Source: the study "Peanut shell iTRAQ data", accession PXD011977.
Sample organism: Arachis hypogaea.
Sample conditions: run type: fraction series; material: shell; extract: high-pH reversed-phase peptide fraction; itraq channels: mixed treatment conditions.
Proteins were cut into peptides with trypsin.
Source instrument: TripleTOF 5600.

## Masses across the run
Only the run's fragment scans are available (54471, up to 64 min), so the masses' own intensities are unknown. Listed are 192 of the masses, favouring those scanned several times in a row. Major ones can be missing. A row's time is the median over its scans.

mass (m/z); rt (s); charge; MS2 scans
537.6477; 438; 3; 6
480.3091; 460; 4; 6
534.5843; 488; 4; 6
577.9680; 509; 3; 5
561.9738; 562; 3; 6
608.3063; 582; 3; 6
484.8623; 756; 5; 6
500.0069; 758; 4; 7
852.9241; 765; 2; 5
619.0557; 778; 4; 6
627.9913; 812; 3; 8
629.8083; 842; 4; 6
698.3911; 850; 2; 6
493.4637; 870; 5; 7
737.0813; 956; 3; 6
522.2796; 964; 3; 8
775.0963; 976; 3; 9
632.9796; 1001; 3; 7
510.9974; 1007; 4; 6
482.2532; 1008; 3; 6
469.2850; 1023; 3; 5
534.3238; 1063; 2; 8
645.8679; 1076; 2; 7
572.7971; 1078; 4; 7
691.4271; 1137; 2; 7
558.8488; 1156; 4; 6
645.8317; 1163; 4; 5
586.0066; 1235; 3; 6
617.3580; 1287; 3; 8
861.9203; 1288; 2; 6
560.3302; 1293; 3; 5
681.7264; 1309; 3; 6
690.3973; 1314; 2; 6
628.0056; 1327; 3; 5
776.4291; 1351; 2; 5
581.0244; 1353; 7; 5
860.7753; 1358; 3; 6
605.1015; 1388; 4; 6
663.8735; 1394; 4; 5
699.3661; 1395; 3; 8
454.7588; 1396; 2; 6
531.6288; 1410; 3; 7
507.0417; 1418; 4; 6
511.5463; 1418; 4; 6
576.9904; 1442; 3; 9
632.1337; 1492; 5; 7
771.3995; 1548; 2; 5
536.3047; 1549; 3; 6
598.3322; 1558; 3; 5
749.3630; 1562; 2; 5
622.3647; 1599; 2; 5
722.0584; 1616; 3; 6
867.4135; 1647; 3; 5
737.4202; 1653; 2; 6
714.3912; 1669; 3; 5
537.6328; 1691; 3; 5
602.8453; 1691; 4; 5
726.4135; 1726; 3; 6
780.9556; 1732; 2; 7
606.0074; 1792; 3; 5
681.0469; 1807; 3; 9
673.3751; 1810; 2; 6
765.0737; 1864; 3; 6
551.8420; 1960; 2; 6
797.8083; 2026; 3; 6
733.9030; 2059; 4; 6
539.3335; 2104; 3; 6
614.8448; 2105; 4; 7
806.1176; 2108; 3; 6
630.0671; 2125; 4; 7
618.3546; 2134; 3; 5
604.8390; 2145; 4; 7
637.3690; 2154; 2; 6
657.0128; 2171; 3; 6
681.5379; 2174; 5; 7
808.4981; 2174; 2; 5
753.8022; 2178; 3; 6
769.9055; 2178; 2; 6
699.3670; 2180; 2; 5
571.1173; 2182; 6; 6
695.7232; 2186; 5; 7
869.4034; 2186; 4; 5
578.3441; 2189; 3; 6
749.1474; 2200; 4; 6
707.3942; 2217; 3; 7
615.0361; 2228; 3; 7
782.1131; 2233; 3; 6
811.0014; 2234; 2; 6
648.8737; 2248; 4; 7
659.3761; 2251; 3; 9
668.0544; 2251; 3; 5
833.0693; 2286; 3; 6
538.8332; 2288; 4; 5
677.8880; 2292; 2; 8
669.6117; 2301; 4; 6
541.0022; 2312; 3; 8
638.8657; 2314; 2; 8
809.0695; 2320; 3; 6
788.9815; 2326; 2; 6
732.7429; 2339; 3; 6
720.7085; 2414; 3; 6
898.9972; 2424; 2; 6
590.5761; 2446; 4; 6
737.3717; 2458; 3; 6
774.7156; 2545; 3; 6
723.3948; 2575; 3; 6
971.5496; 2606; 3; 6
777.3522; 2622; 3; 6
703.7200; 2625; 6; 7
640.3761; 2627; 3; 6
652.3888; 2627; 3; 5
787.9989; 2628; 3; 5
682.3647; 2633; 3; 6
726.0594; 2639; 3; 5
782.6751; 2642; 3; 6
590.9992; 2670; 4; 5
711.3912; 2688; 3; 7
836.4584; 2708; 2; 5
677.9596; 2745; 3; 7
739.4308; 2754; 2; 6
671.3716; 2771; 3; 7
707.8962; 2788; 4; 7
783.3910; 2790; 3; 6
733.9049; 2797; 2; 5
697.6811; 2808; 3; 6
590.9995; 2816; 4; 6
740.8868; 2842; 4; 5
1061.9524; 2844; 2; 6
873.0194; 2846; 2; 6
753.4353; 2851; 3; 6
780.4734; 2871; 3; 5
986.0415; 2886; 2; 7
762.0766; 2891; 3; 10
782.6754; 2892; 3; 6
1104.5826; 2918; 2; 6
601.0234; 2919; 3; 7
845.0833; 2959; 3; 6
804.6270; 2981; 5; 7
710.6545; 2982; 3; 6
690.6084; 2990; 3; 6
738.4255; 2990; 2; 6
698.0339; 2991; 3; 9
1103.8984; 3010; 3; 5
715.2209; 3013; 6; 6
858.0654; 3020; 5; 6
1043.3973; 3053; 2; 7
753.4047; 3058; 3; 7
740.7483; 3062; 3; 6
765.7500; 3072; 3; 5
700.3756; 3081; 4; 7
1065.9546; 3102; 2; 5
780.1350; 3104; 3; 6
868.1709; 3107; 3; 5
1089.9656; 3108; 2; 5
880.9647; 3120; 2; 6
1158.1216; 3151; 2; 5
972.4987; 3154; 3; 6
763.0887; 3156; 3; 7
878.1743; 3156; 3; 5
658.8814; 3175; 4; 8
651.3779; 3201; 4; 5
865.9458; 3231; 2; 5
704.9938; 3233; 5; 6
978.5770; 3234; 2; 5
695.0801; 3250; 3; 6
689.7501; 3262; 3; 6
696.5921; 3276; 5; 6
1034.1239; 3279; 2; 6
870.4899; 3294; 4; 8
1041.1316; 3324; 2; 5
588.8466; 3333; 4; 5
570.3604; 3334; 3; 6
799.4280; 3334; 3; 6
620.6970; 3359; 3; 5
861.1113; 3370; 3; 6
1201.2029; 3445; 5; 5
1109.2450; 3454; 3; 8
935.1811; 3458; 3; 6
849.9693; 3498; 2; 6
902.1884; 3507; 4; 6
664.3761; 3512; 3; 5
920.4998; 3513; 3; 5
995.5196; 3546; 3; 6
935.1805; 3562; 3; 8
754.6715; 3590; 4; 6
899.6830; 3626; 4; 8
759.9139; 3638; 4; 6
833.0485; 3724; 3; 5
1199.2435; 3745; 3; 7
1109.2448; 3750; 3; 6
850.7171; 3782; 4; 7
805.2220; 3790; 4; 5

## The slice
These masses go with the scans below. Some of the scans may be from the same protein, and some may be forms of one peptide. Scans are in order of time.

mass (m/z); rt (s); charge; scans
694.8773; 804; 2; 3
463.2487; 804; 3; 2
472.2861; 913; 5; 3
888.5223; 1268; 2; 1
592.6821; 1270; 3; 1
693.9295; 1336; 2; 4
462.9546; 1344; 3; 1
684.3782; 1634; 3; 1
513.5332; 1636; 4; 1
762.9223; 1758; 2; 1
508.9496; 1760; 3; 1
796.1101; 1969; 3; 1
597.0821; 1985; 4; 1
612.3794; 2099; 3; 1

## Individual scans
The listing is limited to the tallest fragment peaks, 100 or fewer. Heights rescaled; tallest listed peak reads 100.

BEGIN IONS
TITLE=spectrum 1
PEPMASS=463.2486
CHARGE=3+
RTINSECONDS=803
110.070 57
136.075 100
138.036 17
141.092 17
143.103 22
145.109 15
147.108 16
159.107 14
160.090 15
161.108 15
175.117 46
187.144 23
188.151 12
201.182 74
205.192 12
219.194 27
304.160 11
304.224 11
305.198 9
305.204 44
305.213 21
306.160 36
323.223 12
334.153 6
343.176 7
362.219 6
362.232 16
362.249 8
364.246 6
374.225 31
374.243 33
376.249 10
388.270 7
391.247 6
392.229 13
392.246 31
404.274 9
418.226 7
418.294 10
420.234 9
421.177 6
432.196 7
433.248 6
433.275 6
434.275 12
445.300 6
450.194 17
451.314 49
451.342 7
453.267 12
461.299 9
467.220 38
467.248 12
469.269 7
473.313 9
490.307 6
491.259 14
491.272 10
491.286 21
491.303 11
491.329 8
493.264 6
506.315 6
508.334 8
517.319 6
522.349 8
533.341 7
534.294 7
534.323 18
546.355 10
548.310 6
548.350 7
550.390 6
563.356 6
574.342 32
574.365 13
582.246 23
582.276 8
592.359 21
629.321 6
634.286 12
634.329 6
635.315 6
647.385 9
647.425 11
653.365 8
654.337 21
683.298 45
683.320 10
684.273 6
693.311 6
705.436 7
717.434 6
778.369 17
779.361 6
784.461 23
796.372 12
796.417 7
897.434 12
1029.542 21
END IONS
What it could be:
1. [iTRAQ8plex]-SVTLTDYER: firm, 99%
Annotation:
| m/z | ion |
|---|---|
| 175.117 | y1 +R |
| 304.160 | y2 +E |
| 467.220 | y3 +Y |
| 582.246 | y4 +D |
| 683.298 | y5 +T |
| 796.372 | y6 +L |
| 897.434 | y7 +T |
| 392.246 | b1 +[iTRAQ8plex]-S |
| 491.303 | b2 +V |
| 592.359 | b3 +T |
| 705.436 | b4 +L |
| 450.194 | y3-NH3 |
| 778.369 | y6-H2O |
| 779.361 | y6-NH3 |
| 574.342 | b3-H2O |
| 364.246 | a1 |
| 136.075 | imm Y |
| 305.213 | whole tag |

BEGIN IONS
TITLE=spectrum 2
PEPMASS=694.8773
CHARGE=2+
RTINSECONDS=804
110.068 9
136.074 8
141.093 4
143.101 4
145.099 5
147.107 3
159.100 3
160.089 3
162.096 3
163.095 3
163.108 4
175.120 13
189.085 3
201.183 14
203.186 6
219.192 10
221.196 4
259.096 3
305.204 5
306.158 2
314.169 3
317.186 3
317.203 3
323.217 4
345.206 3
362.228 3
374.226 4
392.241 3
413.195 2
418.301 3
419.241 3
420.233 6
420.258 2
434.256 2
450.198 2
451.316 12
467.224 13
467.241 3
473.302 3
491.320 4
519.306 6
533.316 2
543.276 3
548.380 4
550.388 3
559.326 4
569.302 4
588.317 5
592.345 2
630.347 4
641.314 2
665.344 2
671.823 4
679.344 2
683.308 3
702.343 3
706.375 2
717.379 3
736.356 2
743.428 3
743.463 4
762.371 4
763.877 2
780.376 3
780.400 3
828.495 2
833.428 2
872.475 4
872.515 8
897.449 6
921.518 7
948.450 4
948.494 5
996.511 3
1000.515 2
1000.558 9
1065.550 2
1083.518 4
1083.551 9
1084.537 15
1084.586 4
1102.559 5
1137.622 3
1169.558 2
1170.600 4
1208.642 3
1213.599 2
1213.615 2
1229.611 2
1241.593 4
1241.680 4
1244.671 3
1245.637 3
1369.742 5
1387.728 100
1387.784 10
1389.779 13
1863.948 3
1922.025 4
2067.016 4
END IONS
What it could be:
1. [iTRAQ8plex]-SVTLTDYER selected as M+1: fair, 65%
Annotation:
| m/z | ion |
|---|---|
| 175.120 | y1 +R |
| 467.224 | y3 +YE |
| 683.308 | y5 +TD |
| 897.449 | y7 +TL |
| 996.511 | y8 +V |
| 392.241 | b1 +[iTRAQ8plex]-S |
| 491.320 | b2 +V |
| 921.518 | b6 |
| 1084.586 | b7 +Y |
| 1213.615 | b8 +E |
| 450.198 | y3-NH3 |
| 473.302 | b2-H2O |
| 136.074 | imm Y |

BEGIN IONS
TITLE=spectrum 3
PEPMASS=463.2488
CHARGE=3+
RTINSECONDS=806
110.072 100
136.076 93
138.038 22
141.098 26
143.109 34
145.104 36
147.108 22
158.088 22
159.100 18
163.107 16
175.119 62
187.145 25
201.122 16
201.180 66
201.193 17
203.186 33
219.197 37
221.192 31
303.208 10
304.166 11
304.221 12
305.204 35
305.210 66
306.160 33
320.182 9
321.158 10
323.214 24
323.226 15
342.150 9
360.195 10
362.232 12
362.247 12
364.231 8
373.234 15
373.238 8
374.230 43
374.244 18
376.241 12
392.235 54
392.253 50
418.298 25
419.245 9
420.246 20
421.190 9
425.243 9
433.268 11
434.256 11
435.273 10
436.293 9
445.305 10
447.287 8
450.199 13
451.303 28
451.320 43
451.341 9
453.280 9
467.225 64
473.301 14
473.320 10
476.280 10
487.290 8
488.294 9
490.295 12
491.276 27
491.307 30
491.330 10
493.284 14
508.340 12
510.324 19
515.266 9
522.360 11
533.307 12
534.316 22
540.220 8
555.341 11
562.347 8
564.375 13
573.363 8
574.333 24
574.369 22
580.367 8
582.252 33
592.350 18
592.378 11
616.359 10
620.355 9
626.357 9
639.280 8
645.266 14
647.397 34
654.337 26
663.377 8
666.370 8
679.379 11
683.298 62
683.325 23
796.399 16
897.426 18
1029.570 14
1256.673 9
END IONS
The same precursor as scan 1 and at about the same time. Shared peaks include scan 1's b2, b3, y1, y2, y3, y4, y5 and y7.
What it could be:
1. [iTRAQ8plex]-SVTLTDYER: firm, 99%
Annotation:
| m/z | ion |
|---|---|
| 175.119 | y1 +R |
| 304.166 | y2 +E |
| 467.225 | y3 +Y |
| 582.252 | y4 +D |
| 683.298 | y5 +T |
| 342.150 | y5(2+) |
| 796.399 | y6 +L |
| 897.426 | y7 +T |
| 491.307 | b2 +[iTRAQ8plex]-SV |
| 592.350 | b3 +T |
| 450.199 | y3-NH3 |
| 473.301 | b2-H2O |
| 564.375 | a3 |
| 136.076 | imm Y |
| 305.210 | whole tag |

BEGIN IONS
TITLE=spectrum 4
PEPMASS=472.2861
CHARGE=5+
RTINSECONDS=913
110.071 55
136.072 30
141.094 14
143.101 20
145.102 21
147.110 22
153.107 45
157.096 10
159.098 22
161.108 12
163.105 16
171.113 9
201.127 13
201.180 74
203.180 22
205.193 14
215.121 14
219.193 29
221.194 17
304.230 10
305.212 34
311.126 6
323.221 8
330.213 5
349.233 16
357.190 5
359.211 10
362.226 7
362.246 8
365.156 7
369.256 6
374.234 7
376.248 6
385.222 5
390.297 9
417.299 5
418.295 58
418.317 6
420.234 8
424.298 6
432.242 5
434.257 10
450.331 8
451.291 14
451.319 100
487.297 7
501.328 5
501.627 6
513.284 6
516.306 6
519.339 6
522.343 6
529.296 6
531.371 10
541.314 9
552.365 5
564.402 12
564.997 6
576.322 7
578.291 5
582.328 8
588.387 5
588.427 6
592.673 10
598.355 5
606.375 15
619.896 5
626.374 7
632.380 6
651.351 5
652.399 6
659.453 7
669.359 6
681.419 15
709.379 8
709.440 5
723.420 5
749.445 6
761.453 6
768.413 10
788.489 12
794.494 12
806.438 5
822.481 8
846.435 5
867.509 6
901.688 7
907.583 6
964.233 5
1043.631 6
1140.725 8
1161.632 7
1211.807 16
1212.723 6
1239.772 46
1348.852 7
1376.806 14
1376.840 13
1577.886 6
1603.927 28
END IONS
What it could be:
1. [iTRAQ8plex]-LLGAEVRPVHSGTATLK[iTRAQ8plex]: firm, 99%
Annotation:
| m/z | ion |
|---|---|
| 451.319 | y1 +K[iTRAQ8plex] |
| 564.402 | y2 +L |
| 418.295 | b1 +[iTRAQ8plex]-L |
| 531.371 | b2 +L |
| 788.489 | b5 +GAE |
| 1043.631 | b7 +VR |
| 1140.725 | b8 +P |
| 1239.772 | b9 +V |
| 1376.840 | b10 +H |
| 541.314 | b13(3+) +SGT |
| 564.997 | b14(3+) +A |
| 723.420 | b11-H2O(2+) |
| 1603.927 | b13-H2O |
| 390.297 | a1 |
| 385.222 | EVR internal |
| 110.071 | imm H |
| 305.212 | whole tag |

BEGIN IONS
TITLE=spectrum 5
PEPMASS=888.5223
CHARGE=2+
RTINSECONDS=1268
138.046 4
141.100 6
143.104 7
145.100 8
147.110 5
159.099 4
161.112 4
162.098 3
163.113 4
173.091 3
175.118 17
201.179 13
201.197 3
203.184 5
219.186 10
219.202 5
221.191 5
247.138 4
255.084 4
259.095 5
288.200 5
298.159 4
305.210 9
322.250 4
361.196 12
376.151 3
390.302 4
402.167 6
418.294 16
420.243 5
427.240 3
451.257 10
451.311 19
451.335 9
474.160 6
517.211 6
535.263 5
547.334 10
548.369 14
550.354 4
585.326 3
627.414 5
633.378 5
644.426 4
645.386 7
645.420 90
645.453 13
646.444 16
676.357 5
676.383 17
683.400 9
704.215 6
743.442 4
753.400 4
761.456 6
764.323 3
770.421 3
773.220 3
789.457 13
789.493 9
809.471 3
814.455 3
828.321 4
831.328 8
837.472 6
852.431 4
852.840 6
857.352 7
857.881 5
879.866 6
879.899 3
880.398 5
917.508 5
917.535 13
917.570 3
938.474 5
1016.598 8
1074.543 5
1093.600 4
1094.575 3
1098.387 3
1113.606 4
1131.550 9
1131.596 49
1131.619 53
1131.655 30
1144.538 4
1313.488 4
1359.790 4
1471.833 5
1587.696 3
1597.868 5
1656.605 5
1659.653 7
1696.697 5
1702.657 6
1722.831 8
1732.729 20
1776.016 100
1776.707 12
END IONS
What it could be:
1. [iTRAQ8plex]-IEEIQVDPPK[iTRAQ8plex]: fair, 65%
2. [iTRAQ8plex]-LEEIQVDPPK[iTRAQ8plex]: speculative, 35%
The I/L forms fit the peaks equally well.
Annotation (best match):
| m/z | ion |
|---|---|
| 451.311 | y1 +K[iTRAQ8plex] |
| 548.369 | y2 +P |
| 645.420 | y3 +P |
| 418.294 | b1 +[iTRAQ8plex]-I |
| 547.334 | b2 +E |
| 676.383 | b3 +E |
| 789.457 | b4 +I |
| 917.535 | b5 +Q |
| 1016.598 | b6 +V |
| 1131.619 | b7 +D |
| 627.414 | y3-H2O |
| 1113.606 | b7-H2O |
| 390.302 | a1 |
| 305.210 | whole tag |

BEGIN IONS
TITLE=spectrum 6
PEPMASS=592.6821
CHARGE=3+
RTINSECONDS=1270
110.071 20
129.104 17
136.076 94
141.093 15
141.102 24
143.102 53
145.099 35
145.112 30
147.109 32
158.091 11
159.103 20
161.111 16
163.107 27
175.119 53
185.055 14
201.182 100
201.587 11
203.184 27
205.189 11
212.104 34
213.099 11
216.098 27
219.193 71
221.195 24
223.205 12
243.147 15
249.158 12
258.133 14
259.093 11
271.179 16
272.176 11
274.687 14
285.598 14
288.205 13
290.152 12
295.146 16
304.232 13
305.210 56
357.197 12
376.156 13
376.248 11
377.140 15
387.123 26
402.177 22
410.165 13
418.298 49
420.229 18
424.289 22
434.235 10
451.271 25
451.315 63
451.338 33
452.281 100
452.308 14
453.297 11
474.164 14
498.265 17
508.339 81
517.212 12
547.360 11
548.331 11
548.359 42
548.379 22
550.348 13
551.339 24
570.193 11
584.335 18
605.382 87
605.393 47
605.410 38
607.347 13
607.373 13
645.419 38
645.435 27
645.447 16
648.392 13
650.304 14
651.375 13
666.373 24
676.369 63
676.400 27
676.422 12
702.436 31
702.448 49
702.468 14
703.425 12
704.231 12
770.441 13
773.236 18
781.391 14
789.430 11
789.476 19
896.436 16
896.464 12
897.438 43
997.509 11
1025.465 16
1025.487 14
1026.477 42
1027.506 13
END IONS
What it could be:
1. [iTRAQ8plex]-IEEIQVDPPK[iTRAQ8plex]: tentative, 60%
2. [iTRAQ8plex]-LEEIQVDPPK[iTRAQ8plex]: speculative, 30%
The I/L forms fit the peaks equally well.
Annotation (best match):
| m/z | ion |
|---|---|
| 451.315 | y1 +K[iTRAQ8plex] |
| 548.379 | y2 +P |
| 274.687 | y2(2+) |
| 645.419 | y3 +P |
| 418.298 | b1 +[iTRAQ8plex]-I |
| 676.369 | b3 +EE |
| 789.476 | b4 +I |
| 648.392 | a3 |
| 305.210 | whole tag |

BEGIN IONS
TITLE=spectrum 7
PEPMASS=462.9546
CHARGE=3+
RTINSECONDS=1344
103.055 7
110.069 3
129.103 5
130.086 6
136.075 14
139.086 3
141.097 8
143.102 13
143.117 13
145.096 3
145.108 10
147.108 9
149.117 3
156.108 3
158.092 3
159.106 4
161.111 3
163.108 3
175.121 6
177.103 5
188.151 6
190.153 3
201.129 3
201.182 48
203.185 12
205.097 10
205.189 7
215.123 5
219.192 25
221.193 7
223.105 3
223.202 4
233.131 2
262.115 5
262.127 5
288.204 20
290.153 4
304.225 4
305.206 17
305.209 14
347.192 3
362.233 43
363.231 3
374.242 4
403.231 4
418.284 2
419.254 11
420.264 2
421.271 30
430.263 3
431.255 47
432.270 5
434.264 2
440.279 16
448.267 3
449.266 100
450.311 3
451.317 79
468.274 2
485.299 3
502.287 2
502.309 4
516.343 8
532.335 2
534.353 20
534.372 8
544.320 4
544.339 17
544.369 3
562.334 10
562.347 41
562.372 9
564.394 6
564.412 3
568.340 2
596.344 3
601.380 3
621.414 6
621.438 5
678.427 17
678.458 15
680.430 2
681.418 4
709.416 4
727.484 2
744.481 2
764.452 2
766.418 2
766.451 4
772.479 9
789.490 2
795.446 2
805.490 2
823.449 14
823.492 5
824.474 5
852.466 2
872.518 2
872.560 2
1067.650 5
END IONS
What it could be:
1. [iTRAQ8plex]-GSIFGGLK[iTRAQ8plex]: good, 95%
Annotation:
| m/z | ion |
|---|---|
| 451.317 | y1 +K[iTRAQ8plex] |
| 564.394 | y2 +L |
| 621.414 | y3 +G |
| 678.458 | y4 +G |
| 362.233 | b1 +[iTRAQ8plex]-G |
| 449.266 | b2 +S |
| 562.347 | b3 +I |
| 709.416 | b4 +F |
| 766.451 | b5 +G |
| 823.449 | b6 +G |
| 431.255 | b2-H2O |
| 544.339 | b3-H2O |
| 421.271 | a2 |
| 534.353 | a3 |
| 681.418 | a4 |
| 177.103 | FG-CO internal |
| 205.097 | FG internal |
| 262.115 | FGG internal |
| 305.209 | whole tag |

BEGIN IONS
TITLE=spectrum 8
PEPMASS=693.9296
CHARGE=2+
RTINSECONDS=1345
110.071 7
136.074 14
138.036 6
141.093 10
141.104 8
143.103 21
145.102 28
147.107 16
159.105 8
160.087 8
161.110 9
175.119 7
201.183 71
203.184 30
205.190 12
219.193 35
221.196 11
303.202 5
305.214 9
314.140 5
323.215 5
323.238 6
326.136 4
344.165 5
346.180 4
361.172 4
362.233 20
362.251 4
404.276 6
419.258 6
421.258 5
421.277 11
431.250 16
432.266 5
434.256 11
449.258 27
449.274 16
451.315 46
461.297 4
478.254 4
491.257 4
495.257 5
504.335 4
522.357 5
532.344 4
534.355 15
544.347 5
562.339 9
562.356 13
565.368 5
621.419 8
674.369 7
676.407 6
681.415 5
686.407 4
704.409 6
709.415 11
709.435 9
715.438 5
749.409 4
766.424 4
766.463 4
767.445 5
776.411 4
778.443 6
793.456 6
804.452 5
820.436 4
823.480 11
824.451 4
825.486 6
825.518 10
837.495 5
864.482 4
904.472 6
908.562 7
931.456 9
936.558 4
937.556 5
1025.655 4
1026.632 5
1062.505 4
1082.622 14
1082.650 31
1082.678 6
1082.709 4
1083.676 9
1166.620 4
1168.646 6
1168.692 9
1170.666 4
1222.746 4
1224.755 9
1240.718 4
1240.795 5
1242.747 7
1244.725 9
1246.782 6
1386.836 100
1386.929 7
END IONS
Same neutral mass as scan 7, at another charge and at about the same time. Shared peaks include scan 7's b1, b2, b3, b4, y1 and y3.
What it could be:
1. [iTRAQ8plex]-GSIFGGLK[iTRAQ8plex]: good, 90%
Annotation:
| m/z | ion |
|---|---|
| 451.315 | y1 +K[iTRAQ8plex] |
| 621.419 | y3 +GL |
| 825.518 | y5 +FG |
| 362.233 | b1 +[iTRAQ8plex]-G |
| 449.274 | b2 +S |
| 562.356 | b3 +I |
| 709.415 | b4 +F |
| 936.558 | b7 +GGL |
| 461.297 | y6-NH3(2+) |
| 431.250 | b2-H2O |
| 544.347 | b3-H2O |
| 421.277 | a2 |
| 534.355 | a3 |
| 305.214 | whole tag |

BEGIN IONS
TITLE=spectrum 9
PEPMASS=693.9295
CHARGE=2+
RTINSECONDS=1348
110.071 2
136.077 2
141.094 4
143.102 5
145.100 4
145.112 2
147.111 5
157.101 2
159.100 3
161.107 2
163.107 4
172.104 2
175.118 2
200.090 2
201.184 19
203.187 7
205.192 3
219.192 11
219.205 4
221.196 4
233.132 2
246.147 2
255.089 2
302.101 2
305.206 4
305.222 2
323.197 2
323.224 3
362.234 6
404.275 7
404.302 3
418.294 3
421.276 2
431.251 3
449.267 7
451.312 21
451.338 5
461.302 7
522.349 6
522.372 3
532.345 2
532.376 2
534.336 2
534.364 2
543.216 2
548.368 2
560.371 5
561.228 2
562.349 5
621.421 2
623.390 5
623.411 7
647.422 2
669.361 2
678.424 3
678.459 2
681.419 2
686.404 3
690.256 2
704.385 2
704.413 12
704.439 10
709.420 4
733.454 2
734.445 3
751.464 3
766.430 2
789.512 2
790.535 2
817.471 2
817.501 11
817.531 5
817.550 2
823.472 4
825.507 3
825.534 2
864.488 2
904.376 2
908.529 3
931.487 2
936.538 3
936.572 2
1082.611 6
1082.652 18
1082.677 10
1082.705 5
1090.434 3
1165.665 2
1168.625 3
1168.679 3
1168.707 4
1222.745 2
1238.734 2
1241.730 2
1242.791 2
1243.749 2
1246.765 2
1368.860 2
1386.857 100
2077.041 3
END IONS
The same precursor as scan 8 and at about the same time. Recurring here: scan 8's b1, b2, b3, b4, b7, y1, y3 and y5.
What it could be:
1. [iTRAQ8plex]-GSIFGGLK[iTRAQ8plex]: good, 85%
Annotation:
| m/z | ion |
|---|---|
| 451.312 | y1 +K[iTRAQ8plex] |
| 621.421 | y3 +GL |
| 825.507 | y5 +FG |
| 362.234 | b1 +[iTRAQ8plex]-G |
| 449.267 | b2 +S |
| 562.349 | b3 +I |
| 709.420 | b4 +F |
| 766.430 | b5 +G |
| 823.472 | b6 +G |
| 936.538 | b7 +L |
| 431.251 | b2-H2O |
| 421.276 | a2 |
| 534.364 | a3 |
| 681.419 | a4 |
| 1386.857 | precursor |

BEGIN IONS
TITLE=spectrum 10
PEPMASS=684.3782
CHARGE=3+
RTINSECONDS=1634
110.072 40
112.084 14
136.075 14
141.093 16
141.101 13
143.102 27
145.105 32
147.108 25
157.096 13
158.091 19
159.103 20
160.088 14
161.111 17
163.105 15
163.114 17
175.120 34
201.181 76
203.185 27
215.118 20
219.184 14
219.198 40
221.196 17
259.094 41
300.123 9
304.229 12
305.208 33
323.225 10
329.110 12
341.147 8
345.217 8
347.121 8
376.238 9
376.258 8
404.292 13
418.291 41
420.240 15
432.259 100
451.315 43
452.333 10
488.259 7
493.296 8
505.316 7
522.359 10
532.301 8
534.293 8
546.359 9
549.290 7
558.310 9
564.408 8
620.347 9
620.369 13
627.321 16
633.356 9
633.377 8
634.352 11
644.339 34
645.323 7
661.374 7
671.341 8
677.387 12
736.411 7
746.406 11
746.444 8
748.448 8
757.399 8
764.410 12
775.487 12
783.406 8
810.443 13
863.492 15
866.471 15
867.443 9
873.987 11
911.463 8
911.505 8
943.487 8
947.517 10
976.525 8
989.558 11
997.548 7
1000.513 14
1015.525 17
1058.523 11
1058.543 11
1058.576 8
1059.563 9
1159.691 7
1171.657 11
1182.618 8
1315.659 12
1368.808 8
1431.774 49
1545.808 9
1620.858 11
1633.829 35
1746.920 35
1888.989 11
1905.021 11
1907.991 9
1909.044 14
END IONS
What it could be:
1. [iTRAQ8plex]-LSN[Deamidated]GSVLFQRPDSLGR: firm, 98%
Annotation:
| m/z | ion |
|---|---|
| 175.120 | y1 +R |
| 432.259 | y4 +SLG |
| 644.339 | y6 +PD |
| 1431.774 | y13 |
| 1633.829 | y15 +SN[Deamidated] |
| 418.291 | b1 +[iTRAQ8plex]-L |
| 677.387 | b4 +SN[Deamidated]G |
| 764.410 | b5 +S |
| 863.492 | b6 +V |
| 810.443 | b12(2+) |
| 158.091 | y1-NH3 |
| 627.321 | y6-NH3 |
| 783.406 | y7-NH3 |
| 911.463 | y8-NH3 |
| 1058.543 | y9-NH3 |
| 746.406 | b5-H2O |
| 300.123 | PDS internal |
| 347.121 | SN[Deamidated]GS internal |

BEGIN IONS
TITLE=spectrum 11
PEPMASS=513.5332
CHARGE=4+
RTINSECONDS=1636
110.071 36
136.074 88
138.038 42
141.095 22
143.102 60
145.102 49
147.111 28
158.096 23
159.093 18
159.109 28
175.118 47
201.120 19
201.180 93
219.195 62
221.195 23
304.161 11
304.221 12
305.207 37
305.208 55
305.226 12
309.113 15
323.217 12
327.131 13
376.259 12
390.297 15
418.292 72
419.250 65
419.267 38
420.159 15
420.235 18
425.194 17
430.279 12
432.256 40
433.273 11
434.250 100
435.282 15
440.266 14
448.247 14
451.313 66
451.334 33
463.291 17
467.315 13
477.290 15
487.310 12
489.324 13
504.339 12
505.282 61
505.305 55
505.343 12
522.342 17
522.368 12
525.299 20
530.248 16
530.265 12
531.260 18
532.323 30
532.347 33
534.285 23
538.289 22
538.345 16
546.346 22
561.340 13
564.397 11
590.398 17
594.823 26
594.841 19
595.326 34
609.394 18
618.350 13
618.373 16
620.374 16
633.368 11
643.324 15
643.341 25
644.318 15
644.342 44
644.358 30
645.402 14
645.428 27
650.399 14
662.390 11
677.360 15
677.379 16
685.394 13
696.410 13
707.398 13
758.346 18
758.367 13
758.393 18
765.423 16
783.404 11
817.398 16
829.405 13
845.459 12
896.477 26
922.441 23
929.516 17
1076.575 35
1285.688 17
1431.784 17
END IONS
Same neutral mass as scan 10, at another charge and at about the same time. The peaks in common include scan 10's b1, b4, y1, y4, y6 and y13.
What it could be:
1. [iTRAQ8plex]-LSN[Deamidated]GSVLFQRPDSLGR: good, 85%
Annotation:
| m/z | ion |
|---|---|
| 175.118 | y1 +R |
| 432.256 | y4 +SLG |
| 644.342 | y6 +PD |
| 538.289 | y9(2+) +FQR |
| 594.823 | y10(2+) +L |
| 644.358 | y11(2+) +V |
| 1431.784 | y13 +GS |
| 418.292 | b1 +[iTRAQ8plex]-L |
| 677.379 | b4 +SN[Deamidated]G |
| 530.265 | y5-NH3 |
| 783.404 | y7-NH3 |
| 487.310 | b2-H2O |
| 845.459 | b6-H2O |
| 390.297 | a1 |
| 595.326 | y10(2+) iso1 |

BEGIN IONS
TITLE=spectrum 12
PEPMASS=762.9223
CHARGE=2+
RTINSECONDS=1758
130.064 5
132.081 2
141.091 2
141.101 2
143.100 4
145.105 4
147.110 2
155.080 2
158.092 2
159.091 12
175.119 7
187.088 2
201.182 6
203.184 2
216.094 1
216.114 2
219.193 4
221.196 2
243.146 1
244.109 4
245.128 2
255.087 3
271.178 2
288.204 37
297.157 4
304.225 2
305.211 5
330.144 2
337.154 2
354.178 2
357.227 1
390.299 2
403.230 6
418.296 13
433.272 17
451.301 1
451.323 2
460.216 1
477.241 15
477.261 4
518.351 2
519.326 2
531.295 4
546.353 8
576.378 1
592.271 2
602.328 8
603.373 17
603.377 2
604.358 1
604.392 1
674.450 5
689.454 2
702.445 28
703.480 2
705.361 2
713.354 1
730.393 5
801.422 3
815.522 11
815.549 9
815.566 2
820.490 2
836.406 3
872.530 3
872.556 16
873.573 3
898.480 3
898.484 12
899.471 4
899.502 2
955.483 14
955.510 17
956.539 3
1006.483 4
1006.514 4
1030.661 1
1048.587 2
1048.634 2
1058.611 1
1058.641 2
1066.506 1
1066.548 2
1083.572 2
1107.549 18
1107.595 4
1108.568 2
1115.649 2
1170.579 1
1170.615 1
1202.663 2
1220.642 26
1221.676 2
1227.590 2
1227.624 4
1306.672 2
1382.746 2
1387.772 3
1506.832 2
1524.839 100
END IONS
What it could be:
1. [iTRAQ8plex]-LTGLMLDNTSR: good, 90%
Annotation:
| m/z | ion |
|---|---|
| 175.119 | y1 +R |
| 477.241 | y4 +NTS |
| 592.271 | y5 +D |
| 705.361 | y6 +L |
| 836.406 | y7 +M |
| 1006.483 | y9 +GL |
| 1107.549 | y10 +T |
| 418.296 | b1 +[iTRAQ8plex]-L |
| 689.454 | b4 +TGL |
| 820.490 | b5 +M |
| 1048.587 | b7 +LD |
| 158.092 | y1-NH3 |
| 245.128 | y2-NH3 |
| 460.216 | y4-NH3 |
| 390.299 | a1 |
| 1524.839 | precursor |
| 305.211 | whole tag |

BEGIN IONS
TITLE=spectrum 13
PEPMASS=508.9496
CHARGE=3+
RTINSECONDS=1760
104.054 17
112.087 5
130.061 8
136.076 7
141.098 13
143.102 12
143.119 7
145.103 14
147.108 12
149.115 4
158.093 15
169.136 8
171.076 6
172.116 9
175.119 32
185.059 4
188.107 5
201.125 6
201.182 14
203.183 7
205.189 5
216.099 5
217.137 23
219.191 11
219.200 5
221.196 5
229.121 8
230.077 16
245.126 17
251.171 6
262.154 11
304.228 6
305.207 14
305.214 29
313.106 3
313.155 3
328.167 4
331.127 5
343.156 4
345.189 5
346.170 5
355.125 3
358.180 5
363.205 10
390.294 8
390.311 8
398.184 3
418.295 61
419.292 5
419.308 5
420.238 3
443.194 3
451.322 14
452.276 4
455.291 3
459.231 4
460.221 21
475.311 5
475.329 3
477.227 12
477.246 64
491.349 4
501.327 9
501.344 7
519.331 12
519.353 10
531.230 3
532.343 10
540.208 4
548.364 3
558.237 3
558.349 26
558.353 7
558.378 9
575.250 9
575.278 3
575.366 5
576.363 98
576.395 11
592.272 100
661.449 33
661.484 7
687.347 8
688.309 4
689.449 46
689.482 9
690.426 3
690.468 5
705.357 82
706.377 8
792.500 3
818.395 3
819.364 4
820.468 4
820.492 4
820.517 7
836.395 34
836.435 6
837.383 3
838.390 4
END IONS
Same neutral mass as scan 12, at another charge and at about the same time. The peaks in common include scan 12's b1, b4, b5, y1, y4, y5, y6 and y7.
What it could be:
1. [iTRAQ8plex]-LTGLMLDNTSR: firm, 99%
Annotation:
| m/z | ion |
|---|---|
| 175.119 | y1 +R |
| 262.154 | y2 +S |
| 363.205 | y3 +T |
| 477.246 | y4 +N |
| 592.272 | y5 +D |
| 705.357 | y6 +L |
| 836.395 | y7 +M |
| 418.295 | b1 +[iTRAQ8plex]-L |
| 519.353 | b2 +T |
| 576.363 | b3 +G |
| 689.449 | b4 +L |
| 820.492 | b5 +M |
| 158.093 | y1-NH3 |
| 245.126 | y2-NH3 |
| 345.189 | y3-H2O |
| 346.170 | y3-NH3 |
| 459.231 | y4-H2O |
| 460.221 | y4-NH3 |
| 575.250 | y5-NH3 |
| 687.347 | y6-H2O |
| 818.395 | y7-H2O |
| 819.364 | y7-NH3 |
| 501.327 | b2-H2O |
| 558.353 | b3-H2O |
| 390.294 | a1 |
| 491.349 | a2 |
| 548.364 | a3 |
| 792.500 | a5 |
| 201.125 | LD-CO internal |
| 216.099 | NT internal |
| 229.121 | LD internal |
| 230.077 | DN internal |
| 331.127 | DNT internal |
| 104.054 | imm M |
| 112.087 | imm R-NH3 |
| 305.214 | whole tag |

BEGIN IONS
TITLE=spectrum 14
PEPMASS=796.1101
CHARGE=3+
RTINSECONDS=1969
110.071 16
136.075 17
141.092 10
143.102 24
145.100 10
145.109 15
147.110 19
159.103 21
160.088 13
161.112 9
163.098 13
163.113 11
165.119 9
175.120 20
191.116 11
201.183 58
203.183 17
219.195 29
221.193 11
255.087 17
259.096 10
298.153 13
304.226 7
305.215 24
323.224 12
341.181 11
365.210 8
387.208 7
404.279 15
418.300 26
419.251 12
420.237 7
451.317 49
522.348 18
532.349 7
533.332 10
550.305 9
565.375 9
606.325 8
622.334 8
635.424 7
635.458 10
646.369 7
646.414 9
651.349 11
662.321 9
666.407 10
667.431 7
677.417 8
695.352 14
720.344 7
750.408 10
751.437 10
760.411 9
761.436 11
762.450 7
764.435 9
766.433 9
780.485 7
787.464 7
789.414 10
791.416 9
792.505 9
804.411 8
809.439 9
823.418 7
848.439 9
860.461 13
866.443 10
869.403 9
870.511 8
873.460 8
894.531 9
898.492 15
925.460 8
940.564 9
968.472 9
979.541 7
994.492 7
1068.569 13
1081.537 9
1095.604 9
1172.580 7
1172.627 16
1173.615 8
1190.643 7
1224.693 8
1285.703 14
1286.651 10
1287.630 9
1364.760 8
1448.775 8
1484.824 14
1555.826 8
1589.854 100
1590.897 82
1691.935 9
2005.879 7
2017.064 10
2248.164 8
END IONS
What it could be:
1. [iTRAQ8plex]-VELDHPGPFYFISGAK[iTRAQ8plex] selected as M+1: fair, 80%
Annotation:
| m/z | ion |
|---|---|
| 451.317 | y1 +K[iTRAQ8plex] |
| 522.348 | y2 +A |
| 666.407 | y4 +SG |
| 404.279 | b1 +[iTRAQ8plex]-V |
| 533.332 | b2 +E |
| 646.414 | b3 +L |
| 761.436 | b4 +D |
| 898.492 | b5 +H |
| 860.461 | b12(2+) |
| 110.071 | imm H |
| 136.075 | imm Y |

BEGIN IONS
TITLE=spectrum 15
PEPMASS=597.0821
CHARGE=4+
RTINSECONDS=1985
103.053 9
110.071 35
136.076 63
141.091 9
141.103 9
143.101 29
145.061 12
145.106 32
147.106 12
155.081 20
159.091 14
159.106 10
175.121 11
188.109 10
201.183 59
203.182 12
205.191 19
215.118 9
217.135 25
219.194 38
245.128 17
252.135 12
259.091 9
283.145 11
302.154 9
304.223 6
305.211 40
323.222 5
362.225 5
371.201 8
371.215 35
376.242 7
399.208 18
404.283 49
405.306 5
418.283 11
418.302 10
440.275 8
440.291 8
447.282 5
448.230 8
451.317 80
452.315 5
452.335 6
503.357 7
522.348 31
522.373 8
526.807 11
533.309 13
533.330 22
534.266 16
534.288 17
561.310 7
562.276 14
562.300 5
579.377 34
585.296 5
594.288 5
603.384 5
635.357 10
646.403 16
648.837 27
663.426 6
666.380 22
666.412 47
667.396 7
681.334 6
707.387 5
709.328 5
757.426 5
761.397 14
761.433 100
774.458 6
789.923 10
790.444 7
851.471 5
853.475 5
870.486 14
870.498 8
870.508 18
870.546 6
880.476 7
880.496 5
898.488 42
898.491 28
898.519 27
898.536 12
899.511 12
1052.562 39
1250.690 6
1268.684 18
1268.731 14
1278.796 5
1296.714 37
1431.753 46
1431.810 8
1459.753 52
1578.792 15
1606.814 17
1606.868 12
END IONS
What it could be:
1. [iTRAQ8plex]-VELDHPGPFYFISGAK[iTRAQ8plex]: firm, 99%
Annotation:
| m/z | ion |
|---|---|
| 451.317 | y1 +K[iTRAQ8plex] |
| 522.348 | y2 +A |
| 579.377 | y3 +G |
| 666.412 | y4 +S |
| 404.283 | b1 +[iTRAQ8plex]-V |
| 533.330 | b2 +E |
| 646.403 | b3 +L |
| 761.433 | b4 +D |
| 898.491 | b5 +H |
| 1052.562 | b7 +PG |
| 1296.714 | b9 +PF |
| 648.837 | b9(2+) |
| 1459.753 | b10 +Y |
| 1606.814 | b11 +F |
| 1606.868 | y12-H2O |
| 880.476 | b5-H2O |
| 870.498 | a5 |
| 1268.684 | a9 |
| 1431.753 | a10 |
| 252.135 | PGP internal |
| 709.328 | PGPFYF internal |
| 110.071 | imm H |
| 136.076 | imm Y |
| 305.211 | whole tag |

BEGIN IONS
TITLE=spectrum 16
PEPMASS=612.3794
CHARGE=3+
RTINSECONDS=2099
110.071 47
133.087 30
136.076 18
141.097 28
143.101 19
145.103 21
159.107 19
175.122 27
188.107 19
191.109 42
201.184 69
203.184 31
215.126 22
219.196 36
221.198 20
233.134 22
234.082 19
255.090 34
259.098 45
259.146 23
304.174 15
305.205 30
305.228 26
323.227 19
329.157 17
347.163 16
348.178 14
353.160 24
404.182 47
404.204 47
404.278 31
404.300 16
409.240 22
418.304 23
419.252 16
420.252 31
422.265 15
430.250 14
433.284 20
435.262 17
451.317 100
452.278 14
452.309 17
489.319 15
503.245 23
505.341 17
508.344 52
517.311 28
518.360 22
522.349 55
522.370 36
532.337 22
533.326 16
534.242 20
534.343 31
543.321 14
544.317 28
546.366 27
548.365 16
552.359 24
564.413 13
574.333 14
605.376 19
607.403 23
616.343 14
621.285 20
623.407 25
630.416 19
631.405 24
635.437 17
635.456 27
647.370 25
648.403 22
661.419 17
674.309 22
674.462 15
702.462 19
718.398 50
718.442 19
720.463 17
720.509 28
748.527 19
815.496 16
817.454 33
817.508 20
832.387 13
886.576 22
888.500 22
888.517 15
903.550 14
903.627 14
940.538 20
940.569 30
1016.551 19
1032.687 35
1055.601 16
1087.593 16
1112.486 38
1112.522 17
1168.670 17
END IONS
What it could be:
1. [iTRAQ8plex]-INN[Deamidated]AVAQALLAK[iTRAQ8plex]: tentative, 60%
2. [iTRAQ8plex]-IN[Deamidated]NAVAQALLAK[iTRAQ8plex]: speculative, 30%
The site of the modification is ambiguous.
Annotation (best match):
| m/z | ion |
|---|---|
| 451.317 | y1 +K[iTRAQ8plex] |
| 522.349 | y2 +A |
| 635.437 | y3 +L |
| 748.527 | y4 +L |
| 418.304 | b1 +[iTRAQ8plex]-I |
| 532.337 | b2 +N |
| 647.370 | b3 +N[Deamidated] |
| 718.398 | b4 +A |
| 888.517 | b6 +VA |
| 1016.551 | b7 +Q |
| 1087.593 | b8 +A |

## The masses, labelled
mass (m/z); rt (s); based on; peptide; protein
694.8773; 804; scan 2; [iTRAQ8plex]-SVTLTDYER selected as M+1 (uncertain); Obg-like ATPase 1 (A0A445A0D4), if the peptide is right
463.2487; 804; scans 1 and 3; [iTRAQ8plex]-SVTLTDYER; Obg-like ATPase 1 (A0A445A0D4)
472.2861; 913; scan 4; [iTRAQ8plex]-LLGAEVRPVHSGTATLK[iTRAQ8plex]; Tryptophan synthase (A0A445ALZ9)
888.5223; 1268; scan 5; [iTRAQ8plex]-IEEIQVDPPK[iTRAQ8plex] (I or L uncertain); Enoyl reductase (ER) domain-containing protein (A0A445A786)
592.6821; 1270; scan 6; [iTRAQ8plex]-IEEIQVDPPK[iTRAQ8plex] (I or L uncertain); Enoyl reductase (ER) domain-containing protein (A0A445A786)
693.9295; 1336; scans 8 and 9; [iTRAQ8plex]-GSIFGGLK[iTRAQ8plex]; Enoyl reductase (ER) domain-containing protein (A0A445A786)
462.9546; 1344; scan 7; [iTRAQ8plex]-GSIFGGLK[iTRAQ8plex]; Enoyl reductase (ER) domain-containing protein (A0A445A786)
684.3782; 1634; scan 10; [iTRAQ8plex]-LSN[Deamidated]GSVLFQRPDSLGR; Tryptophan synthase (A0A445ALZ9)
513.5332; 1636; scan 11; [iTRAQ8plex]-LSN[Deamidated]GSVLFQRPDSLGR; Tryptophan synthase (A0A445ALZ9)
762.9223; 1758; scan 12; [iTRAQ8plex]-LTGLMLDNTSR; Enoyl reductase (ER) domain-containing protein (A0A445A786)
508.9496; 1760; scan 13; [iTRAQ8plex]-LTGLMLDNTSR; Enoyl reductase (ER) domain-containing protein (A0A445A786)
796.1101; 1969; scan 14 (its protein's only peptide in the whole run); [iTRAQ8plex]-VELDHPGPFYFISGAK[iTRAQ8plex] selected as M+1 (uncertain); Phytocyanin domain-containing protein (A0A445CWN5), if the peptide is right (rests on one peptide)
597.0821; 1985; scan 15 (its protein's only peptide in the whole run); [iTRAQ8plex]-VELDHPGPFYFISGAK[iTRAQ8plex]; Phytocyanin domain-containing protein (A0A445CWN5) (rests on one peptide)
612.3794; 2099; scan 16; [iTRAQ8plex]-INN[Deamidated]AVAQALLAK[iTRAQ8plex] (site uncertain); Tryptophan synthase (A0A445ALZ9)

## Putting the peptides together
- Scans 4, 10, 11 and 16: 3 peptides of Tryptophan synthase (Ahy_B01g051495, A0A445ALZ9). These scans cover residues 70-85, 171-182 and 234-250 of its 475 residues.
- Scans 5, 6, 7, 8, 9, 12 and 13: 3 peptides of Enoyl reductase (ER) domain-containing protein (Ahy_B03g067565, A0A445A786). These scans cover residues 142-151, 238-248 and 435-442 of its 493 residues.